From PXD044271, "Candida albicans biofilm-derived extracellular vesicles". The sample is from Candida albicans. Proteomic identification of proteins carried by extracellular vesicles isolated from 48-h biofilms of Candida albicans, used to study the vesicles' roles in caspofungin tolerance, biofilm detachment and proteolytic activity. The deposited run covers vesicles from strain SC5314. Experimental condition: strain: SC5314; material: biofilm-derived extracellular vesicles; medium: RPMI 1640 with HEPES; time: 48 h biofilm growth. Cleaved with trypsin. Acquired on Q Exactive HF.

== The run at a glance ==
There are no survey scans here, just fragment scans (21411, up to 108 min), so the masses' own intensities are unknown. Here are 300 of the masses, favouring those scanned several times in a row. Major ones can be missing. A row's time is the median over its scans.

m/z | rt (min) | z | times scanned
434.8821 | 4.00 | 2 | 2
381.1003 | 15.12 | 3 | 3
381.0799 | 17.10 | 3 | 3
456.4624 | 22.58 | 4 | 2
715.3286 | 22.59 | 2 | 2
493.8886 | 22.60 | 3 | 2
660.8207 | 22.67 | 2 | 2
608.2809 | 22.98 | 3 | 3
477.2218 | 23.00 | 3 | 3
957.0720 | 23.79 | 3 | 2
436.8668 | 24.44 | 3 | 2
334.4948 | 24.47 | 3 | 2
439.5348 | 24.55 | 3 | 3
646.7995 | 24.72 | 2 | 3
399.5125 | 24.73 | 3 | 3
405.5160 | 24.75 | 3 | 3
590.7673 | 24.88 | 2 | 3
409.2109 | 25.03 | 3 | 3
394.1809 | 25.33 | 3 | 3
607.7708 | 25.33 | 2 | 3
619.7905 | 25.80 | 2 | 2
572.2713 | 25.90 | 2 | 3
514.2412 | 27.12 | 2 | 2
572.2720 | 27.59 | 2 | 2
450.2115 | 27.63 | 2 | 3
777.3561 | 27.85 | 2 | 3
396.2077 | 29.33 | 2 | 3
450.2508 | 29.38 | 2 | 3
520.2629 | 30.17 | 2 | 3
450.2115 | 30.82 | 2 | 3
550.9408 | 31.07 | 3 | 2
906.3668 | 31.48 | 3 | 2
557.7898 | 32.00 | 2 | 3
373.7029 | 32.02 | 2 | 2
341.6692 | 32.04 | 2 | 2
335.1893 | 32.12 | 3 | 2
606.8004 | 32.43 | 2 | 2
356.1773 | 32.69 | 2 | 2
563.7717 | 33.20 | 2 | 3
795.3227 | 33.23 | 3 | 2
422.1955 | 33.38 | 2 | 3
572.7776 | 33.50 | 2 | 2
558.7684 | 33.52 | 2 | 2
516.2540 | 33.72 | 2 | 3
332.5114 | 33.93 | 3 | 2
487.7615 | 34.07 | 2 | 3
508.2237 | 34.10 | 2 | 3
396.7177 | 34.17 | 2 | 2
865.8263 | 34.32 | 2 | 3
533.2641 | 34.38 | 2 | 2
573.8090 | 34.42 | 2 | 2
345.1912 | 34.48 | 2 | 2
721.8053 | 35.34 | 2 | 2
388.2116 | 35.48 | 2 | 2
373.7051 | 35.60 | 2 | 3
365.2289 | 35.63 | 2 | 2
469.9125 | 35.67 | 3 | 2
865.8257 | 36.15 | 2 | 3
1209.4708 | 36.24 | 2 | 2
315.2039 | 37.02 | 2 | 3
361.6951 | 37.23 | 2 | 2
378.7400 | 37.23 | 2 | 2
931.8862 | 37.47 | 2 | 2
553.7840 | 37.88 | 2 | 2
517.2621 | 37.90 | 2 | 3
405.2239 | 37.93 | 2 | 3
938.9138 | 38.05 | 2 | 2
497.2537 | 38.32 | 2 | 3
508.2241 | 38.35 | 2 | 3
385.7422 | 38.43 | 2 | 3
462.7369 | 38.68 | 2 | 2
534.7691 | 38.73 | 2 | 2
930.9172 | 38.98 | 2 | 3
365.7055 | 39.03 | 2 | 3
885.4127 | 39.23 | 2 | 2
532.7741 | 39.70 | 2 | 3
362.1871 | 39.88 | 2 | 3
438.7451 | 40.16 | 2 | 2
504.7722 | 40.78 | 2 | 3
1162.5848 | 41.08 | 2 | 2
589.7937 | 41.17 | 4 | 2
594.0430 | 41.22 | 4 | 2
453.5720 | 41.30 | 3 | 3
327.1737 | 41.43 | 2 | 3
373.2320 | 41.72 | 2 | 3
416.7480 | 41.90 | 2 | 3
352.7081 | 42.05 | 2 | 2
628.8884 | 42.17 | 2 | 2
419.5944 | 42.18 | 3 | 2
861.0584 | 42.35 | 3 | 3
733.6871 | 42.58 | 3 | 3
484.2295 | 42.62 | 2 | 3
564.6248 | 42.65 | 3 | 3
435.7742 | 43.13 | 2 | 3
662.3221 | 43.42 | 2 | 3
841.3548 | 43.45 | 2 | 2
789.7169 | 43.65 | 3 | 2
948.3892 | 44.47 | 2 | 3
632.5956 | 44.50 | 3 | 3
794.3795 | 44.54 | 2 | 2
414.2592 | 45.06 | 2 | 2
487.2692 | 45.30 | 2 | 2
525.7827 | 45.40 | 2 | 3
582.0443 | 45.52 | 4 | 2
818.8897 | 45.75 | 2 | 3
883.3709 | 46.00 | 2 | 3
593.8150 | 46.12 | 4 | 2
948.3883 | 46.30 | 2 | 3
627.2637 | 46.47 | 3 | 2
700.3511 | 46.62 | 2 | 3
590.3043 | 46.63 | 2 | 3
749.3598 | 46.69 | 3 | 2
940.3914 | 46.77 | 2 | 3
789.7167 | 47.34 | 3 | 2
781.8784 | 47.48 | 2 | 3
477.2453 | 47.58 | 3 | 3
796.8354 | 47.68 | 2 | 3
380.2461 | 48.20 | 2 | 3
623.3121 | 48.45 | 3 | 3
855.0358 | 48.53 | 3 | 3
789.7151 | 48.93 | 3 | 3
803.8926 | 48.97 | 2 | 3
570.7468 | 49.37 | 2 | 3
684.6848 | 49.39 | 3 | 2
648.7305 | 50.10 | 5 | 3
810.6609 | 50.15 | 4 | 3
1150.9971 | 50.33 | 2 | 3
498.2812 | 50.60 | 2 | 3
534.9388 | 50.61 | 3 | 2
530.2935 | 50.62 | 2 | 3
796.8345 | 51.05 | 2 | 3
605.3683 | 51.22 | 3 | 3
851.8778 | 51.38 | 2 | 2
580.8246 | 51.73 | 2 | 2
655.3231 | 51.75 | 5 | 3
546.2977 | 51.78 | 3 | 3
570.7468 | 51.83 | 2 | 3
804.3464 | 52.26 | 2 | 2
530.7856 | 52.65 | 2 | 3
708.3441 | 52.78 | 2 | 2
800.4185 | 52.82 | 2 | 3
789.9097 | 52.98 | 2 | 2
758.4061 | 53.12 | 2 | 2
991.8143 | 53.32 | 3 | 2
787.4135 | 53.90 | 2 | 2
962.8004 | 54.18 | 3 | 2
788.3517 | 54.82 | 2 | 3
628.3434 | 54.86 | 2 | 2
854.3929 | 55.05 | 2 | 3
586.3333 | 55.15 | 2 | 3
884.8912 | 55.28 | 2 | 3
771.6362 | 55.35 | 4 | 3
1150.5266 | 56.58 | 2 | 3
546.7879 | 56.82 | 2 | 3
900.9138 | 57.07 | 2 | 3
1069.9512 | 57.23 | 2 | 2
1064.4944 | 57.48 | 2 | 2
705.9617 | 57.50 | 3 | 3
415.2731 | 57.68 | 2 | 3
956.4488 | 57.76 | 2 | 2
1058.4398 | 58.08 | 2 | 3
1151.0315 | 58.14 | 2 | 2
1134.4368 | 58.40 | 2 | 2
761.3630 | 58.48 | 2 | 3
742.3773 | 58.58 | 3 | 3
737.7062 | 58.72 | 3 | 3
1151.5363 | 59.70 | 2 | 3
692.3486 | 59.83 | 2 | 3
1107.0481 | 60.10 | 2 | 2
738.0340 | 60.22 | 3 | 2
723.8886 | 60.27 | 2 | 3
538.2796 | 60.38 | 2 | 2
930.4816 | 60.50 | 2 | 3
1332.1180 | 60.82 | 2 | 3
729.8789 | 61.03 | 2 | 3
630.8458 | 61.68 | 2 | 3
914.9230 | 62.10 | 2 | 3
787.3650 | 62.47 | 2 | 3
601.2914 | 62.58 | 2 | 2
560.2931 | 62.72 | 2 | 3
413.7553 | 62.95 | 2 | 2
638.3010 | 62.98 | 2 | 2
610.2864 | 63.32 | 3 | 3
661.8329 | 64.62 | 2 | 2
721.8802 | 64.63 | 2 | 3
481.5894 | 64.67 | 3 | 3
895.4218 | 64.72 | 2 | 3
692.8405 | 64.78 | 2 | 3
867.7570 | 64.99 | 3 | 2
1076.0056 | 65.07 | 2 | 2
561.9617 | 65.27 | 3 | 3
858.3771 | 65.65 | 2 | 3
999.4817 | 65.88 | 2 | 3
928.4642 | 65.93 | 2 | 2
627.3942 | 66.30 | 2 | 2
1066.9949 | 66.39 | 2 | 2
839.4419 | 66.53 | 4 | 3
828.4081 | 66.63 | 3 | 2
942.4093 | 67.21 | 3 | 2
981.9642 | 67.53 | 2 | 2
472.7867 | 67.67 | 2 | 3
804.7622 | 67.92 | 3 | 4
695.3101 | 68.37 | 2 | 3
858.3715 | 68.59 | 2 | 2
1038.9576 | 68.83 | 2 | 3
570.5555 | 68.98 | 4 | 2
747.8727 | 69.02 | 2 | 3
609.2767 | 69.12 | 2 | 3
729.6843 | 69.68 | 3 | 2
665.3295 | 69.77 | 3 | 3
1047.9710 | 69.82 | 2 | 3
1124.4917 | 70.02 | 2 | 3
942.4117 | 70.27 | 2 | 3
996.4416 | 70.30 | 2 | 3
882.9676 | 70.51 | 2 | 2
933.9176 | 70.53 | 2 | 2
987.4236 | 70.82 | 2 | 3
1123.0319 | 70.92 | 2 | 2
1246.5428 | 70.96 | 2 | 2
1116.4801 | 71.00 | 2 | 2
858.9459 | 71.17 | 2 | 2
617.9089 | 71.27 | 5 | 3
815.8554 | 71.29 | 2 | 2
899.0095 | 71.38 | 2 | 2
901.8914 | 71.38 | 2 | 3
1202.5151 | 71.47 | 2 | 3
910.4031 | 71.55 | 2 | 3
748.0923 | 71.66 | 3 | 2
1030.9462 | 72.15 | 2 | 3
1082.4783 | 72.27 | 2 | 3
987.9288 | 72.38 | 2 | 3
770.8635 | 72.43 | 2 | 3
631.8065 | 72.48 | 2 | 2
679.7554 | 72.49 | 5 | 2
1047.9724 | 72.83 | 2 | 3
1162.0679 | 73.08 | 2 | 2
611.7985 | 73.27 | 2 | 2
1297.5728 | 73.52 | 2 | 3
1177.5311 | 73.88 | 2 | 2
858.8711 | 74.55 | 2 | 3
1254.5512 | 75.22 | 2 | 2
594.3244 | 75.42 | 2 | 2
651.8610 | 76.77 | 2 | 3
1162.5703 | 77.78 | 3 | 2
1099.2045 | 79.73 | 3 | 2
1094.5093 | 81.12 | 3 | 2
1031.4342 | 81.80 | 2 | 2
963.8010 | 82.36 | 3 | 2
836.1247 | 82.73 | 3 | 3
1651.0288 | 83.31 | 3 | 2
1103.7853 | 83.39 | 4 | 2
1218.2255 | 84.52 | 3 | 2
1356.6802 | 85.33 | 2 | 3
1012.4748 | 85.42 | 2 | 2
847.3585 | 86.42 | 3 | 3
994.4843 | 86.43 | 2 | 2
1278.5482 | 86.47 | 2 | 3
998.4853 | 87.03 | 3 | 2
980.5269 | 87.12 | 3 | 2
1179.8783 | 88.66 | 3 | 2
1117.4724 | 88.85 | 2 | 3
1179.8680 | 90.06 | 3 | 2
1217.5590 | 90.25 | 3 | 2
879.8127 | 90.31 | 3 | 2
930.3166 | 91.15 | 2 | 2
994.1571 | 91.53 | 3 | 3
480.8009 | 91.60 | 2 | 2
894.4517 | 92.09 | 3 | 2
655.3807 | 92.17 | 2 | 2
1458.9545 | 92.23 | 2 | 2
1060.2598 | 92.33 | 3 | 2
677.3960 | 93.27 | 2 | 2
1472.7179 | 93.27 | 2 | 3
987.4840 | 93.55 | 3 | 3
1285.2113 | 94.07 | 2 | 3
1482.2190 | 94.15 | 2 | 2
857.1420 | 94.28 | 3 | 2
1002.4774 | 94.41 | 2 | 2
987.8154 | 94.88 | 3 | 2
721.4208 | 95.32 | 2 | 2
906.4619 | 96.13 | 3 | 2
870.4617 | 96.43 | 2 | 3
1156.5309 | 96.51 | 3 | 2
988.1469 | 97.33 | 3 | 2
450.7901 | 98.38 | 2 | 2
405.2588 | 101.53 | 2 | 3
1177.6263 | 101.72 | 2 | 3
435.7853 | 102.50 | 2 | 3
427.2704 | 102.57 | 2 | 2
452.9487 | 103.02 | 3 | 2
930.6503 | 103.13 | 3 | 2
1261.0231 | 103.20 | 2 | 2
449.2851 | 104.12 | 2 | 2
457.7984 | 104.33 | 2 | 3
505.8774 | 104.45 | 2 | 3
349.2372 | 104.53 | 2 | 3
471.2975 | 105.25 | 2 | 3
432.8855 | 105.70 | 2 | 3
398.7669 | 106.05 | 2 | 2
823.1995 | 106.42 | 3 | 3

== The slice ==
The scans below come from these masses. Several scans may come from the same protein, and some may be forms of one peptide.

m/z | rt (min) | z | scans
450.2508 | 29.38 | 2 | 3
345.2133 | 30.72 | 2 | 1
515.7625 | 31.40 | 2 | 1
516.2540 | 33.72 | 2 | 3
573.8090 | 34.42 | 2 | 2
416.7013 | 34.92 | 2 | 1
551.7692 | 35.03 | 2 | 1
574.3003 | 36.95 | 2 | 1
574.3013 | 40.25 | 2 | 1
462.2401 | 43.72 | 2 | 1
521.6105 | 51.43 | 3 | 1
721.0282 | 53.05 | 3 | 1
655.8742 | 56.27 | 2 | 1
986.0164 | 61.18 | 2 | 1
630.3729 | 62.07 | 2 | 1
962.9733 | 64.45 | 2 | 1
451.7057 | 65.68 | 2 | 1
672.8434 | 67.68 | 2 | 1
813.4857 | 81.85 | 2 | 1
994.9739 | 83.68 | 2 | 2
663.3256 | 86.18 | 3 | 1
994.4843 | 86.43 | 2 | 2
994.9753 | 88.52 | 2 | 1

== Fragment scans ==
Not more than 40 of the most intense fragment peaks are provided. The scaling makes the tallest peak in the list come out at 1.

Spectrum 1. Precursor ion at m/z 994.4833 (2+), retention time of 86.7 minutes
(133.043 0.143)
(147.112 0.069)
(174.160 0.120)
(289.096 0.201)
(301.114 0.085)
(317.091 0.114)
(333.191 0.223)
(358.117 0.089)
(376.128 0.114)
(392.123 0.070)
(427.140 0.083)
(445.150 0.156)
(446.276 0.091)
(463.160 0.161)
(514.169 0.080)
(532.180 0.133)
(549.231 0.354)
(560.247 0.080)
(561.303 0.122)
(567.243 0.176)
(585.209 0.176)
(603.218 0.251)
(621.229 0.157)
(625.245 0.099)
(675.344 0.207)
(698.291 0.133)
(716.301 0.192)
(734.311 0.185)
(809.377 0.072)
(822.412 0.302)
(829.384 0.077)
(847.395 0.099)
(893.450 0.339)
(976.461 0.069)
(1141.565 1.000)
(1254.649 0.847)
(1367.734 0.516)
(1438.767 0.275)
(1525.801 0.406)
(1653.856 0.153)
Best hit: SSC(cam)GASAILFTAFNDLWK (99%)
Source protein: Cell surface mannoprotein MP65 (MP65, Q59XX2)
Annotated peaks:
imm. C(cam): 133.043
y1: 147.112
internal-C(cam)GA: 289.096
b3-H2O: 317.091
y2: 333.191
internal-SC(cam)GA: 376.128
b4: 392.123
b5-H2O: 445.150
y3: 446.276
b5: 463.160
b6-H2O: 532.180
y4: 561.303
b7-H2O: 603.218
b7: 621.229
y5: 675.344
b8-H2O: 716.301
b8: 734.311
y6: 822.412
b9-H2O: 829.384
b9: 847.395
y7: 893.450
b10-H2O: 976.461
y9: 1141.565
y10: 1254.649
y11: 1367.734
y12: 1438.767
y13: 1525.801
y15: 1653.856

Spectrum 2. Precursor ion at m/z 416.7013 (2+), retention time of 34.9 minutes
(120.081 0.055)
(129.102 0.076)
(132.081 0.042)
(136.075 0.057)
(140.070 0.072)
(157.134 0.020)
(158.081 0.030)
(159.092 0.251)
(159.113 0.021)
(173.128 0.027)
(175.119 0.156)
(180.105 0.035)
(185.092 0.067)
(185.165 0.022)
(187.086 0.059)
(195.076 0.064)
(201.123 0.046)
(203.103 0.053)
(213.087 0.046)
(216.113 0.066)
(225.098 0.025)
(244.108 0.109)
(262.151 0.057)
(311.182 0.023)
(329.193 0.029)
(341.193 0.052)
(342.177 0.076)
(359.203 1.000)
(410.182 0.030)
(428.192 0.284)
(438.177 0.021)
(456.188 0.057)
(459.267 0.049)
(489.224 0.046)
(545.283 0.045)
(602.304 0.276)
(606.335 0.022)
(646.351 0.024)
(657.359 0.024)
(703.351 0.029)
Best hit: ETGWPSR (99%)
Source protein: Cell surface mannoprotein MP65 (MP65, Q59XX2)
Annotated peaks:
imm. W: 159.092
y1: 175.119
internal-PS: 185.092
a2: 203.103
b2-H2O: 213.087
internal-GW-CO: 216.113
internal-GW: 244.108
y2: 262.151
y3-H2O: 341.193
y3-NH3: 342.177
y3: 359.203
internal-GWPS: 428.192
b4-H2O: 456.188
y4: 545.283
y5: 602.304
y6: 703.351

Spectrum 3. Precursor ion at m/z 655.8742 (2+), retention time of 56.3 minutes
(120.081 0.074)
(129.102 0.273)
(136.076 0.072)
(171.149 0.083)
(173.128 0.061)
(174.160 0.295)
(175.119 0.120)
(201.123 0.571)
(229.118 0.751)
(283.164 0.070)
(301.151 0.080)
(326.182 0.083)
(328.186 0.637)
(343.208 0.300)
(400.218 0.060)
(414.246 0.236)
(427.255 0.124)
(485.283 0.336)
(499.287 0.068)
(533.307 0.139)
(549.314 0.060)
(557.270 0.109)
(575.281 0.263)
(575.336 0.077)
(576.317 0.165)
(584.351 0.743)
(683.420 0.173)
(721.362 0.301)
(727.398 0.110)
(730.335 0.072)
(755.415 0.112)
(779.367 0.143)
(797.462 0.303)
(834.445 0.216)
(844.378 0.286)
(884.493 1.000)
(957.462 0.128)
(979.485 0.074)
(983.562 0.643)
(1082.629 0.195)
Best hit: DIVVSNVVAAPAR (99%)
Source protein: 60S acidic ribosomal protein P0 (RPP0, A0A1D8PQS0)
Annotated peaks:
y1: 175.119
a2: 201.123
b2: 229.118
internal-VSN: 301.151
y3-NH3: 326.182
b3: 328.186
y3: 343.208
internal-VVSN: 400.218
y4: 414.246
b4: 427.255
y5: 485.283
y11-NH3++: 533.307
y6: 584.351
y7: 683.420
b7: 727.398
y8: 797.462
y9: 884.493
y10: 983.562
y11: 1082.629

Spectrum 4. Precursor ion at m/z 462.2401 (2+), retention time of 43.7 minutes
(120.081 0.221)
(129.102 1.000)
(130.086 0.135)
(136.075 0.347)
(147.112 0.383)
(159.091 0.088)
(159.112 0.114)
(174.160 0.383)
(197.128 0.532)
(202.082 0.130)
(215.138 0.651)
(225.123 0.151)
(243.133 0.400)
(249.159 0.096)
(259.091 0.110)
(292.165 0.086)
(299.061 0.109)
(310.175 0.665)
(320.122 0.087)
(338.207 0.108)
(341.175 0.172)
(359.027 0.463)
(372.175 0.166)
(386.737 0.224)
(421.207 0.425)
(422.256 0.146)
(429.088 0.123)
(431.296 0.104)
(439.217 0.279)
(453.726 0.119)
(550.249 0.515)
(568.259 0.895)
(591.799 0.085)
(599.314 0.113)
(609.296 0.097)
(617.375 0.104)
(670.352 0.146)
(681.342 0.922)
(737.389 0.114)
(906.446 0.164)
Best hit: ELLEEYK (99%)
Source protein: 60S acidic ribosomal protein P0 (RPP0, A0A1D8PQS0)
Annotated peaks:
y1-H2O: 129.102
y1-NH3: 130.086
imm. Y: 136.075
y1: 147.112
a2: 215.138
b2-H2O: 225.123
b2: 243.133
internal-EE: 259.091
y2-H2O: 292.165
y2: 310.175
b3-H2O: 338.207
y5++: 341.175
internal-LEE: 372.175
y3-H2O: 421.207
y3: 439.217
prec-NH3++: 453.726
y4-H2O: 550.249
y4: 568.259
y5: 681.342

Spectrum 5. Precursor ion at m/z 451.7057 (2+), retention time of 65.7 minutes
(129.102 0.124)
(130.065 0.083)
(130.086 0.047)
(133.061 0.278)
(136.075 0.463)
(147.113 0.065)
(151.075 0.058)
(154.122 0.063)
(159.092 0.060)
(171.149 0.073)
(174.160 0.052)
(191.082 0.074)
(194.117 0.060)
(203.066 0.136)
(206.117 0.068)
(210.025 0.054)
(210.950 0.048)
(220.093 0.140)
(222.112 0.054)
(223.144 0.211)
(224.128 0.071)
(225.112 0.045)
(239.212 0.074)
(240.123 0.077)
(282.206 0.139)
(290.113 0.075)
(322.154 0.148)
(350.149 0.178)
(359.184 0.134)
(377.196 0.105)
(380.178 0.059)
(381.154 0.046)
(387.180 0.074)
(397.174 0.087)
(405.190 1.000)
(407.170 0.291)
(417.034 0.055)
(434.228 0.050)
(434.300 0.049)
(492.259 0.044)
Best hit: none found

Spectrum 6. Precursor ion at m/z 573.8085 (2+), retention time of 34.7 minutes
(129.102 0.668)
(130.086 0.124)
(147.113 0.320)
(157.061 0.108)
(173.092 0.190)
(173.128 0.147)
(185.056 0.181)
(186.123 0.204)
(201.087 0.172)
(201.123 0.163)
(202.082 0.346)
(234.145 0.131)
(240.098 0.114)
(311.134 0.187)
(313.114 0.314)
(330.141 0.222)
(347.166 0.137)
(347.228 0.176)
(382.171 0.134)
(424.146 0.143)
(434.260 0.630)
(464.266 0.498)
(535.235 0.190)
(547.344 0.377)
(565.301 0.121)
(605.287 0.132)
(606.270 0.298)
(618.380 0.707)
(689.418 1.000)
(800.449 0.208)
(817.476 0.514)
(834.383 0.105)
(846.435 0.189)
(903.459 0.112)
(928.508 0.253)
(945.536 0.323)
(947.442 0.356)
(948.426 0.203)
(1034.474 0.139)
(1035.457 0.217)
Best hit: SNQQAAISSIK (99%)
Source protein: Cell surface mannoprotein MP65 (MP65, Q59XX2)
Annotated peaks:
y1-H2O: 129.102
y1-NH3: 130.086
y1: 147.113
internal-IS-CO: 173.128
b2-NH3: 185.056
internal-IS: 201.123
b2: 202.082
b3-NH3: 313.114
b3: 330.141
y3: 347.228
y4: 434.260
y9-H2O++: 464.266
y5: 547.344
y6: 618.380
y7: 689.418
y8-NH3: 800.449
y8: 817.476
y9-NH3: 928.508
y9: 945.536

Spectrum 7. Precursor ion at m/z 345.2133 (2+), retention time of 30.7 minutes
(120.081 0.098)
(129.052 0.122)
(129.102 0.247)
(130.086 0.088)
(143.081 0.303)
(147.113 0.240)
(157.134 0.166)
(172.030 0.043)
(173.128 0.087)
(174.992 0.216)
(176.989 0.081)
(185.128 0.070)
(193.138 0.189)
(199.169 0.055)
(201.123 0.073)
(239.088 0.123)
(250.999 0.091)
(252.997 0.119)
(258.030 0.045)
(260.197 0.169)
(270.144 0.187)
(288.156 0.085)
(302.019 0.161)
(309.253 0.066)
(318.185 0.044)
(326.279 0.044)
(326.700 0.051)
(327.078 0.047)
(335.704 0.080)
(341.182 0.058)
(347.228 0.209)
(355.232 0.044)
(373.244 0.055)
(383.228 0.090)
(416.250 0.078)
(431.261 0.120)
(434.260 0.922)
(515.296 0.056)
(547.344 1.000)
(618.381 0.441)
Against scan 6, the neutral mass is about 457.19 Da lighter. Shared peaks include scan 6's y1, y3, y4, y5 and y6.
Best hit: AAISSIK (99%)
Source protein: Cell surface mannoprotein MP65 (MP65, Q59XX2)
Annotated peaks:
y1-H2O: 129.102
y1-NH3: 130.086
b2: 143.081
y1: 147.113
internal-AI-CO: 157.134
internal-IS-CO: 173.128
internal-AI: 185.128
internal-IS: 201.123
y2: 260.197
internal-ISS-H2O: 270.144
internal-ISS: 288.156
y3: 347.228
y4-H2O: 416.250
y4: 434.260
y5: 547.344
y6: 618.381

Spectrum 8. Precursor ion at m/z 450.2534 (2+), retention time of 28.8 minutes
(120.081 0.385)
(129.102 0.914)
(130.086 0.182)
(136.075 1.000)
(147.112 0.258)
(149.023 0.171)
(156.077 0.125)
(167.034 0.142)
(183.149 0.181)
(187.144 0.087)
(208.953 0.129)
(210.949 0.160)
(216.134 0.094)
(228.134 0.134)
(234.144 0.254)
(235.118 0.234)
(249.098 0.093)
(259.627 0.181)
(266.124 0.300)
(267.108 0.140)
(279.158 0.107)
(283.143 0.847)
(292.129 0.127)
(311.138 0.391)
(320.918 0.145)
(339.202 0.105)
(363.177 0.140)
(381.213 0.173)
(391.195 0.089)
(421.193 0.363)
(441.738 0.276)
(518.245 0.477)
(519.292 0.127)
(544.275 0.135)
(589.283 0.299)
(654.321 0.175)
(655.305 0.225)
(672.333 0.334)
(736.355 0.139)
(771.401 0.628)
Best hit: KVQYFSK (99%)
Source protein: 60S acidic ribosomal protein P0 (RPP0, A0A1D8PQS0)
Annotated peaks:
imm. F: 120.081
y1-H2O: 129.102
y1-NH3: 130.086
imm. Y: 136.075
y1: 147.112
y2-H2O: 216.134
internal-VQ: 228.134
y2: 234.144
internal-YF-CO: 283.143
internal-QY: 292.129
internal-YF: 311.138
b3-NH3: 339.202
y3: 381.213
internal-VQY: 391.195
prec-NH3++: 441.738
b4: 519.292
y4: 544.275
y5-H2O: 654.321
y5-NH3: 655.305
y5: 672.333
y6: 771.401

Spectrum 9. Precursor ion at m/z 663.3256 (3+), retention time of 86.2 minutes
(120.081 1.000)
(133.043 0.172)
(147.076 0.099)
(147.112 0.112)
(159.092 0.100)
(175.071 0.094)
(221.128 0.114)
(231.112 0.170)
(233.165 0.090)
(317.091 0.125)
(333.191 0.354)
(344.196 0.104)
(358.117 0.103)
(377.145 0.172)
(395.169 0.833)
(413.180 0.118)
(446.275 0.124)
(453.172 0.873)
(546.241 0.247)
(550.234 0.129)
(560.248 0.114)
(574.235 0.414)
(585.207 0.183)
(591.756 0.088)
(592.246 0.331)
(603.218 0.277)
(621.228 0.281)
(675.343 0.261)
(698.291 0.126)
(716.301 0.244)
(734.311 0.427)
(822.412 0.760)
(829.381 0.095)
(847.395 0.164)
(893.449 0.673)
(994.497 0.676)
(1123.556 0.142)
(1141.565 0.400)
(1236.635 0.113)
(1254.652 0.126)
The same neutral mass as scan 1, at another charge. The peaks in common include scan 1's y1, y2, y3, y5, y6, y7, y9 and y10.
Best hit: SSC(cam)GASAILFTAFNDLWK (99%)
Source protein: Cell surface mannoprotein MP65 (MP65, Q59XX2)
Annotated peaks:
imm. F: 120.081
imm. C(cam): 133.043
a2: 147.076
y1: 147.112
imm. W: 159.092
b2: 175.071
b3-H2O: 317.091
y2: 333.191
internal-FND: 377.145
y3: 446.275
b7-H2O: 603.218
b7: 621.228
y5: 675.343
b8-H2O: 716.301
b8: 734.311
y6: 822.412
b9-H2O: 829.381
b9: 847.395
y7: 893.449
y8: 994.497
y9-H2O: 1123.556
y9: 1141.565
y10-H2O: 1236.635
y10: 1254.652

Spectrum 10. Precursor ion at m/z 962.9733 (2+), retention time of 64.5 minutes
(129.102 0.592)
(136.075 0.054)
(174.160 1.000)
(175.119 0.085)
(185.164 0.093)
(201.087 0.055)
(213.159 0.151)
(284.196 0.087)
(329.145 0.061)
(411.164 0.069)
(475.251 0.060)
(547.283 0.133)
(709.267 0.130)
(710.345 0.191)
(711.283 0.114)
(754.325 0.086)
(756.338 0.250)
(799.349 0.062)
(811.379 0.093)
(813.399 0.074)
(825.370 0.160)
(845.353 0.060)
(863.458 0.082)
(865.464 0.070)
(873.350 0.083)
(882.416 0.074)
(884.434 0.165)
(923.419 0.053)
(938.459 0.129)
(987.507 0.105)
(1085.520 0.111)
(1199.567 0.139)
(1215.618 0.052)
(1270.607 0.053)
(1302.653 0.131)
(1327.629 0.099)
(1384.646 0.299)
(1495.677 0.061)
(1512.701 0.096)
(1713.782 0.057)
Best hit: VLAEQGGANFLDYGSIDR (99%)
Source protein: Elongation factor Tu (TUF1, Q5ABC3)
Annotated peaks:
imm. Y: 136.075
y1: 175.119
a2: 185.164
b2: 213.159
b3: 284.196
internal-AEQ: 329.145
y5: 547.283
y6: 710.345
y7: 825.370
y8: 938.459
y9: 1085.520
y10: 1199.567
y11: 1270.607
y12: 1327.629
y13: 1384.646
y14-NH3: 1495.677
y14: 1512.701

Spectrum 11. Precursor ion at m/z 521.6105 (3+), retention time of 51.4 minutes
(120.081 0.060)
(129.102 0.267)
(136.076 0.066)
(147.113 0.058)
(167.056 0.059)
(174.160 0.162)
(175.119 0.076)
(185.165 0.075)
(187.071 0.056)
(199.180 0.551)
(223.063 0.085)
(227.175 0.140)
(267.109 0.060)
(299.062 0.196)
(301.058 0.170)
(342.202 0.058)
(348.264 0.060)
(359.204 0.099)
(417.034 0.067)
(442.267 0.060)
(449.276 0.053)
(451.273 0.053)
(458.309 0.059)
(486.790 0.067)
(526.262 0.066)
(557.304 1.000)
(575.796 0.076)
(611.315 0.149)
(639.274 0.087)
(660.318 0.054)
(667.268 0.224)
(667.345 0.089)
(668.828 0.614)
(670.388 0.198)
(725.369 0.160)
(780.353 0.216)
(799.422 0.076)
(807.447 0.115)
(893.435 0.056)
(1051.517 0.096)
Best hit: LLDAVDEHIPTPSR (99%)
Source protein: Elongation factor Tu (TUF1, Q5ABC3)
Annotated peaks:
y1: 175.119
internal-DA: 187.071
a2: 199.180
b2: 227.175
internal-EH: 267.109
b3: 342.202
y3: 359.204
y9++: 526.262
y5: 557.304
y10++: 575.796
y11++: 611.315
y12-NH3++: 660.318
y12++: 668.828
y6: 670.388
y13++: 725.369
y7: 807.447
b8: 893.435
y9: 1051.517

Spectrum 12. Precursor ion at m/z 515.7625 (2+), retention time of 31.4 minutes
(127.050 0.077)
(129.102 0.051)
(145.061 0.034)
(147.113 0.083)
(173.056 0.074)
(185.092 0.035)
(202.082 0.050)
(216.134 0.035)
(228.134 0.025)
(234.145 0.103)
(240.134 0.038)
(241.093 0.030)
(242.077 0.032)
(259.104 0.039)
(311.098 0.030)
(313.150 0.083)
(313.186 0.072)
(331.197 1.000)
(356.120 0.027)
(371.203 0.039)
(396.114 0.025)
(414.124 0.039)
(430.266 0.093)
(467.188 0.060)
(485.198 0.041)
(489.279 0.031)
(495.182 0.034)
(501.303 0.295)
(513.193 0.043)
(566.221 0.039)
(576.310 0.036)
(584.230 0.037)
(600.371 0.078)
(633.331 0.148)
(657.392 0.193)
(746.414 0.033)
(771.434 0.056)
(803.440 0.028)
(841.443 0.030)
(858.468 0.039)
Best hit: GDSNGVAVPSK (99%)
Source protein: Cell surface mannoprotein MP65 (MP65, Q59XX2)
Annotated peaks:
y1-H2O: 129.102
a2: 145.061
y1: 147.113
b2: 173.056
internal-PS: 185.092
internal-SN: 202.082
y2-H2O: 216.134
internal-GVA: 228.134
y2: 234.145
internal-SNG-H2O: 241.093
b3-H2O: 242.077
internal-SNG: 259.104
y3-H2O: 313.186
y3: 331.197
b4-H2O: 356.120
b5-NH3: 414.124
y4: 430.266
y5: 501.303
b6-NH3: 513.193
b7-NH3: 584.230
y6: 600.371
y7: 657.392
y8: 771.434
y9-NH3: 841.443
y9: 858.468

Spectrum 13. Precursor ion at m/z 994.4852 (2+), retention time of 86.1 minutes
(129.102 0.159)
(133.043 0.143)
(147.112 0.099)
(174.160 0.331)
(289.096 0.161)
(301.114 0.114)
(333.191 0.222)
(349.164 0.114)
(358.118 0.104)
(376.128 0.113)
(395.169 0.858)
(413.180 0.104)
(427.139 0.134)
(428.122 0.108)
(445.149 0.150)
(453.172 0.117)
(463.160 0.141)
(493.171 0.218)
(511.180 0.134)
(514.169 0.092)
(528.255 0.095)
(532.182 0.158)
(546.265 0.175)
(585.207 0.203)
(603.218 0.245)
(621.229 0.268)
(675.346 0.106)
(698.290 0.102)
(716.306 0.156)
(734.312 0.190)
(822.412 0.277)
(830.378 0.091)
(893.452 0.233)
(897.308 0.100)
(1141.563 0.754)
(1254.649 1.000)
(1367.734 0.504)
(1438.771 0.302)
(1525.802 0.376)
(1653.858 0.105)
Same neutral mass as scan 9, at another charge and at about the same time. Recurring here: scan 9's b8, y1, y2, y5, y6, y7, y9 and y10.
Best hit: SSC(cam)GASAILFTAFNDLWK (99%)
Source protein: Cell surface mannoprotein MP65 (MP65, Q59XX2)
Annotated peaks:
y1-H2O: 129.102
imm. C(cam): 133.043
y1: 147.112
internal-C(cam)GA: 289.096
y2: 333.191
internal-SC(cam)GA: 376.128
b5-H2O: 445.149
b5: 463.160
b6-H2O: 532.182
b7-H2O: 603.218
b7: 621.229
y5: 675.346
b8-H2O: 716.306
b8: 734.312
y6: 822.412
y7: 893.452
y9: 1141.563
y10: 1254.649
y11: 1367.734
y12: 1438.771
y13: 1525.802
y15: 1653.858

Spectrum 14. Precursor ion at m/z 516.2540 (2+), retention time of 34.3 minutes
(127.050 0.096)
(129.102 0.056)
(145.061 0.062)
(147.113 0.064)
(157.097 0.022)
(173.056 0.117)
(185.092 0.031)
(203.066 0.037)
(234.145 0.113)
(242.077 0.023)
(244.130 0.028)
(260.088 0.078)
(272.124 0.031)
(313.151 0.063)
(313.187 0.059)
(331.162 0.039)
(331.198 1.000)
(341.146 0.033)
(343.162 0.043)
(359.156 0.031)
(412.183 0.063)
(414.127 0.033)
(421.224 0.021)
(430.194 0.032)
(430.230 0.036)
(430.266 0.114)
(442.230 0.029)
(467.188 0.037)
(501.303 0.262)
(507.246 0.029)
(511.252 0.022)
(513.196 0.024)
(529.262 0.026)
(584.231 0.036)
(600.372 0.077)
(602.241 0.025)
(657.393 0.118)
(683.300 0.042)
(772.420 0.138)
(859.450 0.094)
Against scan 12, the neutral mass is about 0.98 Da heavier. Recurring here: scan 12's b2, y1, y2, y3, y4, y5, y6 and y7. Moved by the same mass: scan 12's y8 to 772.420, y9 to 859.450.
Best hit: GDSN(deam)GVAVPSK (99%)
Source protein: Cell surface mannoprotein MP65 (MP65, Q59XX2)
Annotated peaks:
y1-H2O: 129.102
a2: 145.061
y1: 147.113
internal-GV: 157.097
b2: 173.056
internal-PS: 185.092
internal-DS: 203.066
y2: 234.145
b3-H2O: 242.077
b3: 260.088
internal-N(deam)GV: 272.124
y3-H2O: 313.187
y3: 331.198
internal-N(deam)GVA: 343.162
internal-SN(deam)GV: 359.156
b5-H2O: 414.127
y9-H2O++: 421.224
y9++: 430.230
y4: 430.266
y5: 501.303
prec-H2O++: 507.246
b6-H2O: 513.196
b7-H2O: 584.231
y6: 600.372
b7: 602.241
y7: 657.393
b8-H2O: 683.300
y8: 772.420
y9: 859.450

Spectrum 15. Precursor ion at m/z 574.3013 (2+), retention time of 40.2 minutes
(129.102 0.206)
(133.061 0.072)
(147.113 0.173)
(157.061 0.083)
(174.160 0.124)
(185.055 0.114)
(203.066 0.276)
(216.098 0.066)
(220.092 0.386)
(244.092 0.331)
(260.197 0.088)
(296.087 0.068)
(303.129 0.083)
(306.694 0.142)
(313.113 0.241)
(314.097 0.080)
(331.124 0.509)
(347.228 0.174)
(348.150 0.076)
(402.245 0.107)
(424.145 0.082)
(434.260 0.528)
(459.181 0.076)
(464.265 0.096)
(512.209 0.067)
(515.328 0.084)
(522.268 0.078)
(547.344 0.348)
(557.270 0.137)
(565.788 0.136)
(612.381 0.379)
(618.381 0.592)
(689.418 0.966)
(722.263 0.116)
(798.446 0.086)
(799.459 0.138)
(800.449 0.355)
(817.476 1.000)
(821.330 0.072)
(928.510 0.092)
Against scan 6, this peptide measures about 0.99 Da heavier. The peaks in common include scan 6's y1, y3, y4, y5, y6, y7 and y8. Moved by the same mass: that scan's b2 to 203.066, b3 to 331.124.
Best hit: SN(deam)QQAAISSIK (95%)
Source protein: Cell surface mannoprotein MP65 (MP65, Q59XX2)
Annotated peaks:
y1-H2O: 129.102
y1: 147.113
b2-H2O: 185.055
b2: 203.066
internal-N(deam)Q-CO: 216.098
internal-N(deam)Q: 244.092
y2: 260.197
a3: 303.129
b3-H2O: 313.113
b3-NH3: 314.097
b3: 331.124
y3: 347.228
y4: 434.260
b4: 459.181
y9-H2O++: 464.265
b5-H2O: 512.209
y10-NH3++: 522.268
y5: 547.344
prec-NH3++: 565.788
y6: 618.381
y7: 689.418
y8-H2O: 799.459
y8-NH3: 800.449
y8: 817.476
y9-NH3: 928.510

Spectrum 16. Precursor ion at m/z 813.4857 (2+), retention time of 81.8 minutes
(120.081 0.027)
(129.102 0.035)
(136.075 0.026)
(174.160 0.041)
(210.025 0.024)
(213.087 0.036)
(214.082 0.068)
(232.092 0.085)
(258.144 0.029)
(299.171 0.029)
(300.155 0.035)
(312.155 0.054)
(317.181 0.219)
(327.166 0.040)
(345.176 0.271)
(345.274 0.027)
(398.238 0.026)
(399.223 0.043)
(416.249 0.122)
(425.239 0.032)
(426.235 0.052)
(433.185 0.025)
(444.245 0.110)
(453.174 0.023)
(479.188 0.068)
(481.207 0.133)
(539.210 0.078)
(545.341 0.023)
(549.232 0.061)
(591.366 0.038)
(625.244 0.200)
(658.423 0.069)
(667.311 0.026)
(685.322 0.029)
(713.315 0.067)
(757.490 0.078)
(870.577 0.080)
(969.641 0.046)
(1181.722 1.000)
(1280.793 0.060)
Best hit: SSGLVPDVIVIVATVR selected as M+1 (99%)
Source protein: C-1-tetrahydrofolate synthase, cytoplasmic (MIS11, Q59SM8)
Annotated peaks:
internal-PD: 213.087
b3-H2O: 214.082
b3: 232.092
internal-SGL: 258.144
internal-VPD: 312.155
a4: 317.181
b4-H2O: 327.166
b4: 345.176
a5: 416.249
internal-LVPD: 425.239
b5-H2O: 426.235
b5: 444.245
y5: 545.341
y11++: 591.366
y6: 658.423
y7: 757.490
y8: 870.577
y9: 969.641
y11: 1181.722
y12: 1280.793

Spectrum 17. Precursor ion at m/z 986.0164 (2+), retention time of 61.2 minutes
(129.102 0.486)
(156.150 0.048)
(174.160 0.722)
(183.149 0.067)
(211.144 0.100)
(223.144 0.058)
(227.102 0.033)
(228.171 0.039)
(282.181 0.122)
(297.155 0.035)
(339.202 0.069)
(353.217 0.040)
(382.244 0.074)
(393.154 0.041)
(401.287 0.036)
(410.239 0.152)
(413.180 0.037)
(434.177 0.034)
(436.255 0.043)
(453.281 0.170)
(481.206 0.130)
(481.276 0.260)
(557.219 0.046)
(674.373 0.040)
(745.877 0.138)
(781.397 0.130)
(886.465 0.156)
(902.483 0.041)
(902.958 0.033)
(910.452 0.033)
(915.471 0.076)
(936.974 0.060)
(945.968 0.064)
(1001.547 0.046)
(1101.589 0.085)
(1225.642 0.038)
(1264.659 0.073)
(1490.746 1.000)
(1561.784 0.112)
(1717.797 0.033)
Best hit: AGAPLAPEYTQENVELLR (90%)
Source protein: C-1-tetrahydrofolate synthase, cytoplasmic (MIS11, Q59SM8)
Annotated peaks:
internal-PL-CO: 183.149
internal-PL: 211.144
internal-PE: 227.102
internal-APL: 282.181
b4: 297.155
internal-GAPL: 339.202
internal-APLA: 353.217
a5: 382.244
y3: 401.287
b5: 410.239
a6: 453.281
b6: 481.276
y12++: 745.877
y13++: 781.397
y15++: 886.465
y9: 1101.589
y10: 1264.659
y12: 1490.746
y13: 1561.784

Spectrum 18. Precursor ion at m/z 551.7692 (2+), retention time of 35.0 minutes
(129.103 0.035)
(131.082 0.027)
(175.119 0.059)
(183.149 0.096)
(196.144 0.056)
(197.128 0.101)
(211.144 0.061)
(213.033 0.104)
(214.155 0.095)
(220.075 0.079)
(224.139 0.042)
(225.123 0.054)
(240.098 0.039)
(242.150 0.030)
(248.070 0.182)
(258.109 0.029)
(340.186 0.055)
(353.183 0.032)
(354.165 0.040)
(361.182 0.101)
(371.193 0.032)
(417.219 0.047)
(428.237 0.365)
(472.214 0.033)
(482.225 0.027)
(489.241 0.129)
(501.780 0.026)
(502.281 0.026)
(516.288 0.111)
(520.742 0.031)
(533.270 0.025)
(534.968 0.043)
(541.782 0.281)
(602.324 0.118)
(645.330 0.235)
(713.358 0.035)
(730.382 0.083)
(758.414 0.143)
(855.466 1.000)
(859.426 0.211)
Best hit: SC(cam)PLEVNQR (99%)
Source protein: Elongation factor Tu (TUF1, Q5ABC3)
Annotated peaks:
y1: 175.119
internal-PL-CO: 183.149
internal-PL: 211.144
a2: 220.075
b2: 248.070
internal-PLE: 340.186
y3: 417.219
y7++: 428.237
y4: 516.288
y5: 645.330
y6: 758.414
y7: 855.466
Probably co-isolated: QLEQLQGER, charge 2, m/z 550.79; its peaks: b2 242.150, y3 361.182, b3 371.193, y4 489.241, y5 602.324, y6 730.382, y7 859.426

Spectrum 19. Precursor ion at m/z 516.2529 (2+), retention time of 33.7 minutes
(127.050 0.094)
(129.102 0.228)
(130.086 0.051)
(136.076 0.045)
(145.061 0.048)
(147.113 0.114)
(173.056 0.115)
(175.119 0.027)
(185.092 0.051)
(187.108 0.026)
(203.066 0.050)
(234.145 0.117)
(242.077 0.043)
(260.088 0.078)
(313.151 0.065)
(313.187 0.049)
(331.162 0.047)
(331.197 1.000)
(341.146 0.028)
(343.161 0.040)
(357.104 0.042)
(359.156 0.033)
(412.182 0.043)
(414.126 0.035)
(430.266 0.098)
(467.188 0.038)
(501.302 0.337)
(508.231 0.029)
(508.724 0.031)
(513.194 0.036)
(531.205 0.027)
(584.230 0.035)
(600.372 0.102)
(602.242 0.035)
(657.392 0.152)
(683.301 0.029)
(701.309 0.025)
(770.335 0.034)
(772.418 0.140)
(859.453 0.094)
Same precursor as scan 14. The peaks in common include scan 14's y2, y3, y4, y5, y6, y7, y8 and y9.
Best hit: GDSN(deam)GVAVPSK (99%)
Source protein: Cell surface mannoprotein MP65 (MP65, Q59XX2)
Annotated peaks:
y1-H2O: 129.102
y1-NH3: 130.086
a2: 145.061
y1: 147.113
b2: 173.056
internal-PS: 185.092
internal-DS: 203.066
y2: 234.145
b3-H2O: 242.077
b3: 260.088
y3-H2O: 313.187
y3: 331.197
internal-N(deam)GVA: 343.161
b4-H2O: 357.104
internal-SN(deam)GV: 359.156
b5-H2O: 414.126
y4: 430.266
y5: 501.302
b6-H2O: 513.194
b6: 531.205
b7-H2O: 584.230
y6: 600.372
b7: 602.242
y7: 657.392
b8-H2O: 683.301
b8: 701.309
y8: 772.418
y9: 859.453

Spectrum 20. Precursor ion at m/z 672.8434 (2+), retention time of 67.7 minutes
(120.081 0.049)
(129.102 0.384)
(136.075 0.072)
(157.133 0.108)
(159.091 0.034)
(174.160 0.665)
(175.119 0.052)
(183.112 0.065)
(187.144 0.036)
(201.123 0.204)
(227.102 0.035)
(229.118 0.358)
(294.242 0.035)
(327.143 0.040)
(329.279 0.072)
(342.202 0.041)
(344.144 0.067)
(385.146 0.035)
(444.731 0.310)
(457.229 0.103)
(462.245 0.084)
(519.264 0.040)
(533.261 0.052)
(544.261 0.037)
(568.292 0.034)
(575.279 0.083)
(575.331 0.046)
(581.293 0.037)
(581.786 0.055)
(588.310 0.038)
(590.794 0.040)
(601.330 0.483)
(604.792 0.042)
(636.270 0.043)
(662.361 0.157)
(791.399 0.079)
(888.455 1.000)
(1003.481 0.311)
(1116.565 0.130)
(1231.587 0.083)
Best hit: LDIDPESITWR (99%)
Source protein: C-1-tetrahydrofolate synthase, cytoplasmic (MIS11, Q59SM8)
Annotated peaks:
imm. W: 159.091
y1: 175.119
a2: 201.123
internal-PE: 227.102
b2: 229.118
b3: 342.202
internal-DID: 344.144
y7++: 444.731
b4: 457.229
y3: 462.245
y4: 575.331
y5: 662.361
y6: 791.399
y7: 888.455
y8: 1003.481
y9: 1116.565
y10: 1231.587

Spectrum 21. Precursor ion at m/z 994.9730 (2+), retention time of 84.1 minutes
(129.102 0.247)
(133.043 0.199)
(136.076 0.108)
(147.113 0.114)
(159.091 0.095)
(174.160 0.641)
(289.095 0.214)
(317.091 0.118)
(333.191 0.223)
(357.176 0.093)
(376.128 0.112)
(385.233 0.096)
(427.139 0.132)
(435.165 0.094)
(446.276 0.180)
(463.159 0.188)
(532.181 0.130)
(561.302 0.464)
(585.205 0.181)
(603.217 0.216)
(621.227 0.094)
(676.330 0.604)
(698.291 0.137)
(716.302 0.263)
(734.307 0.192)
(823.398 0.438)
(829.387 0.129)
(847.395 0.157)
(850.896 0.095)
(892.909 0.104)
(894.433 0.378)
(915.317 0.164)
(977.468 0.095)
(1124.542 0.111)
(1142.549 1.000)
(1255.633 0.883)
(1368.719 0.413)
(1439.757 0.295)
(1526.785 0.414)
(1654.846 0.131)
Compared with scan 13, the neutral mass is about 0.98 Da heavier. Shared peaks include scan 13's b5, b7, b8, y1 and y2. Shifted by that mass: that scan's y5 to 676.330, y6 to 823.398, y7 to 894.433, y9 to 1142.549, y10 to 1255.633.
Best hit: SSC(cam)GASAILFTAFN(deam)DLWK (99%)
Source protein: Cell surface mannoprotein MP65 (MP65, Q59XX2)
Annotated peaks:
y1-H2O: 129.102
imm. C(cam): 133.043
y1: 147.113
imm. W: 159.091
internal-C(cam)GA: 289.095
b3-H2O: 317.091
y2: 333.191
internal-SC(cam)GA: 376.128
a5: 435.165
y3: 446.276
b5: 463.159
b6-H2O: 532.181
y4: 561.302
b7-H2O: 603.217
b7: 621.227
y5: 676.330
b8-H2O: 716.302
b8: 734.307
y6: 823.398
b9-H2O: 829.387
b9: 847.395
y7: 894.433
y8-H2O: 977.468
y9-H2O: 1124.542
y9: 1142.549
y10: 1255.633
y11: 1368.719
y12: 1439.757
y13: 1526.785
y15: 1654.846

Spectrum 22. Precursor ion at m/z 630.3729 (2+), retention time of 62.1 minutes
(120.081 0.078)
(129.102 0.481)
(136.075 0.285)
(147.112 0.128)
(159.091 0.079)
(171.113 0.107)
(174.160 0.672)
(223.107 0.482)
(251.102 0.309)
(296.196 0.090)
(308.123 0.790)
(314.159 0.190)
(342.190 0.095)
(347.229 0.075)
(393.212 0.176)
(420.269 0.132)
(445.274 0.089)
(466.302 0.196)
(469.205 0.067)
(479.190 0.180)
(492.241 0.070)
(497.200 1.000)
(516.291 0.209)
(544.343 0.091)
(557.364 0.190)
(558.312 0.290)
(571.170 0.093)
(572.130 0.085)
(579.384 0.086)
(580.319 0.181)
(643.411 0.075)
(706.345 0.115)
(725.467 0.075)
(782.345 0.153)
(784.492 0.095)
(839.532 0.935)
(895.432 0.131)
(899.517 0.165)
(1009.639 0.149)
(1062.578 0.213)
Best hit: SYGLPVVVAINK (99%)
Source protein: C-1-tetrahydrofolate synthase, cytoplasmic (MIS11, Q59SM8)
Annotated peaks:
y1-H2O: 129.102
imm. Y: 136.075
y1: 147.112
a2: 223.107
b2: 251.102
internal-PVV: 296.196
b3: 308.123
y8++: 420.269
y4: 445.274
internal-PVVVA: 466.302
y5: 544.343
internal-PVVVAI: 579.384
y6: 643.411
y8: 839.532
y10: 1009.639
Probably co-isolated: TPYDNLPISLK, charge 2, m/z 630.85; its peaks: y3 347.229, y5 557.364, y7 784.492, y8 899.517, y9 1062.578

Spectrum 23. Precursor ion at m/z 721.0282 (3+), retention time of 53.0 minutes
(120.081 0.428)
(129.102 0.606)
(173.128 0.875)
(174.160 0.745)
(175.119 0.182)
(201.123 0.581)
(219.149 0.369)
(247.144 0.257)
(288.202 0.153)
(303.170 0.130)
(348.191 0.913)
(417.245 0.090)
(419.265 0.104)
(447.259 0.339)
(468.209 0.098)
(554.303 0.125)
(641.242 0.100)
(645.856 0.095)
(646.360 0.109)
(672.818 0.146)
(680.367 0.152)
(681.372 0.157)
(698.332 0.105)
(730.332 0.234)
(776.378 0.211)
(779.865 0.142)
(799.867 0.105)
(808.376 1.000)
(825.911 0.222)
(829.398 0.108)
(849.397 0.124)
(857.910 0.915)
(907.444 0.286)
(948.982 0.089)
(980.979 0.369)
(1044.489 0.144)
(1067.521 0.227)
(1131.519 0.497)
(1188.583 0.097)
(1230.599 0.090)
Best hit: SIFVVGVDNVSSQQM(ox)HEIR (99%)
Source protein: 60S acidic ribosomal protein P0 (RPP0, A0A1D8PQS0)
Annotated peaks:
imm. F: 120.081
a2: 173.128
y1: 175.119
b2: 201.123
internal-FV-CO: 219.149
internal-FV: 247.144
y2: 288.202
b3: 348.191
y3: 417.245
a4: 419.265
b4: 447.259
y4: 554.303
y11++: 672.818
y12-CH4SO++: 698.332
y12++: 730.332
y14-CH4SO++: 776.378
y13++: 779.865
y14-NH3++: 799.867
y14++: 808.376
y15-CH4SO++: 825.911
y6: 829.398
y15-NH3++: 849.397
y15++: 857.910
y16++: 907.444
y17-CH4SO++: 948.982
y17++: 980.979
y8: 1044.489
y9-CH4SO: 1067.521
y9: 1131.519

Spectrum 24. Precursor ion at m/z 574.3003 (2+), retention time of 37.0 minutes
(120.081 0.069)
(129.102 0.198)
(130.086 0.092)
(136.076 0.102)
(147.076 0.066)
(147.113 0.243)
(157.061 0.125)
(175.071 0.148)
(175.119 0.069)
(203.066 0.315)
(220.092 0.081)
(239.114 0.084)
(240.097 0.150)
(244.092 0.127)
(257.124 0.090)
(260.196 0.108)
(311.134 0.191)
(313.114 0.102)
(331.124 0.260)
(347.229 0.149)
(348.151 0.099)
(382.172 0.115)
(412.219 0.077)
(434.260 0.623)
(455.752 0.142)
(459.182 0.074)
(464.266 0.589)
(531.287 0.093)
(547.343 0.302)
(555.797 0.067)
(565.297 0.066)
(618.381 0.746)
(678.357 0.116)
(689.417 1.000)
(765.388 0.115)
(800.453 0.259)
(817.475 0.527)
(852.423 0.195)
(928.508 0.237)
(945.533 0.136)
The same precursor as scan 15, but 3 min earlier. Recurring here: scan 15's y1, y2, y3, y4, y5, y6, y7 and y8.
Best hit: SN(deam)QQAAISSIK (95%)
Source protein: Cell surface mannoprotein MP65 (MP65, Q59XX2)
Annotated peaks:
y1-H2O: 129.102
y1-NH3: 130.086
y1: 147.113
a2: 175.071
b2: 203.066
internal-N(deam)Q: 244.092
internal-QQ: 257.124
y2: 260.196
b3-H2O: 313.114
b3: 331.124
y3: 347.229
y4: 434.260
b4: 459.182
y9-H2O++: 464.266
y5: 547.343
prec-H2O++: 565.297
y6: 618.381
y7: 689.417
y8-NH3: 800.453
y8: 817.475
y9-NH3: 928.508
y9: 945.533

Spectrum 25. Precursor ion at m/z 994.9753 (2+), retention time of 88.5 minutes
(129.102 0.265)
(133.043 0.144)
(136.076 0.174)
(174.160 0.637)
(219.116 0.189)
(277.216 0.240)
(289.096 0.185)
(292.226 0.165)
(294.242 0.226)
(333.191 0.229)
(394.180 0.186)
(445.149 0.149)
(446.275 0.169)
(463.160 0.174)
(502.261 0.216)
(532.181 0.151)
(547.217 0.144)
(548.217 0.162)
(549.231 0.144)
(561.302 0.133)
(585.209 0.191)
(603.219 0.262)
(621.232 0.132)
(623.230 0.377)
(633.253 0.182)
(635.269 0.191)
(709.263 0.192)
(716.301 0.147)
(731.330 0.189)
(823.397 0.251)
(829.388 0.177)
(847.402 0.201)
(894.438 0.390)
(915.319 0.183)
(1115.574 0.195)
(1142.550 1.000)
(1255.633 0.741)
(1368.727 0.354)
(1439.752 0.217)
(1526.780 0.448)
Same precursor as scan 21, but 4 min later. The peaks in common include scan 21's y4, y6, y7, y9, y10, y11, y12 and y13.
Best hit: SSC(cam)GASAILFTAFN(deam)DLWK (98%)
Source protein: Cell surface mannoprotein MP65 (MP65, Q59XX2)
Annotated peaks:
y1-H2O: 129.102
imm. C(cam): 133.043
internal-C(cam)GA: 289.096
y2: 333.191
b5-H2O: 445.149
y3: 446.275
b5: 463.160
b6-H2O: 532.181
y4: 561.302
b7-H2O: 603.219
b7: 621.232
b8-H2O: 716.301
y6: 823.397
b9-H2O: 829.388
b9: 847.402
y7: 894.438
y9: 1142.550
y10: 1255.633
y11: 1368.727
y12: 1439.752
y13: 1526.780

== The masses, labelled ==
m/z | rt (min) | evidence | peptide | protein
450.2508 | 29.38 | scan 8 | KVQYFSK | RPP0
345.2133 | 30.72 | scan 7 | AAISSIK | MP65
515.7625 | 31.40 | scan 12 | GDSNGVAVPSK | MP65
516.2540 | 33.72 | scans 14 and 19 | GDSN(deam)GVAVPSK | MP65
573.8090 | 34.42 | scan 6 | SNQQAAISSIK | MP65
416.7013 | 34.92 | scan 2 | ETGWPSR | MP65
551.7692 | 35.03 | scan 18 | SC(cam)PLEVNQR | TUF1
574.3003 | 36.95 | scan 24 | SN(deam)QQAAISSIK | MP65
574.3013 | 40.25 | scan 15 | SN(deam)QQAAISSIK | MP65
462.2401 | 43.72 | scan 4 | ELLEEYK | RPP0
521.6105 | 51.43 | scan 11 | LLDAVDEHIPTPSR | TUF1
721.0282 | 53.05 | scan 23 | SIFVVGVDNVSSQQM(ox)HEIR | RPP0
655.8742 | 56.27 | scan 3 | DIVVSNVVAAPAR | RPP0
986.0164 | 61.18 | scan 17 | AGAPLAPEYTQENVELLR | MIS11
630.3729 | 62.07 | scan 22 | SYGLPVVVAINK | MIS11
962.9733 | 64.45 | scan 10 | VLAEQGGANFLDYGSIDR | TUF1
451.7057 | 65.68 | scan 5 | unassigned | -
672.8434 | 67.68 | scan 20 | LDIDPESITWR | MIS11
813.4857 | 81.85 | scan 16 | SSGLVPDVIVIVATVR selected as M+1 | MIS11
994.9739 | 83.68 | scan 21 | SSC(cam)GASAILFTAFN(deam)DLWK | MP65
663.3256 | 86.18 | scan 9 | SSC(cam)GASAILFTAFNDLWK | MP65
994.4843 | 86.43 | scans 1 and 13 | SSC(cam)GASAILFTAFNDLWK | MP65
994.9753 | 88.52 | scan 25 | SSC(cam)GASAILFTAFN(deam)DLWK | MP65

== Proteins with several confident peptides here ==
- Scans 1, 2, 6, 7, 9, 12, 13, 14, 15, 19, 21, 24 and 25: 5 peptides of Cell surface mannoprotein MP65 (MP65, Q59XX2). These scans cover residues 316-362 of its 378 residues.
- Scans 3, 4, 8 and 23: 4 peptides of 60S acidic ribosomal protein P0 (RPP0, A0A1D8PQS0). These scans cover residues 8-14, 17-42 and 98-110 of its 312 residues.
- Scans 10, 11 and 18: 3 peptides of Elongation factor Tu (TUF1, Q5ABC3). These scans cover residues 59-76, 218-231 and 398-406 of its 426 residues.
- Scans 16, 17, 20 and 22: 4 peptides of C-1-tetrahydrofolate synthase, cytoplasmic (MIS11, Q59SM8). These scans cover residues 520-530, 698-713, 726-743 and 758-769 of its 946 residues.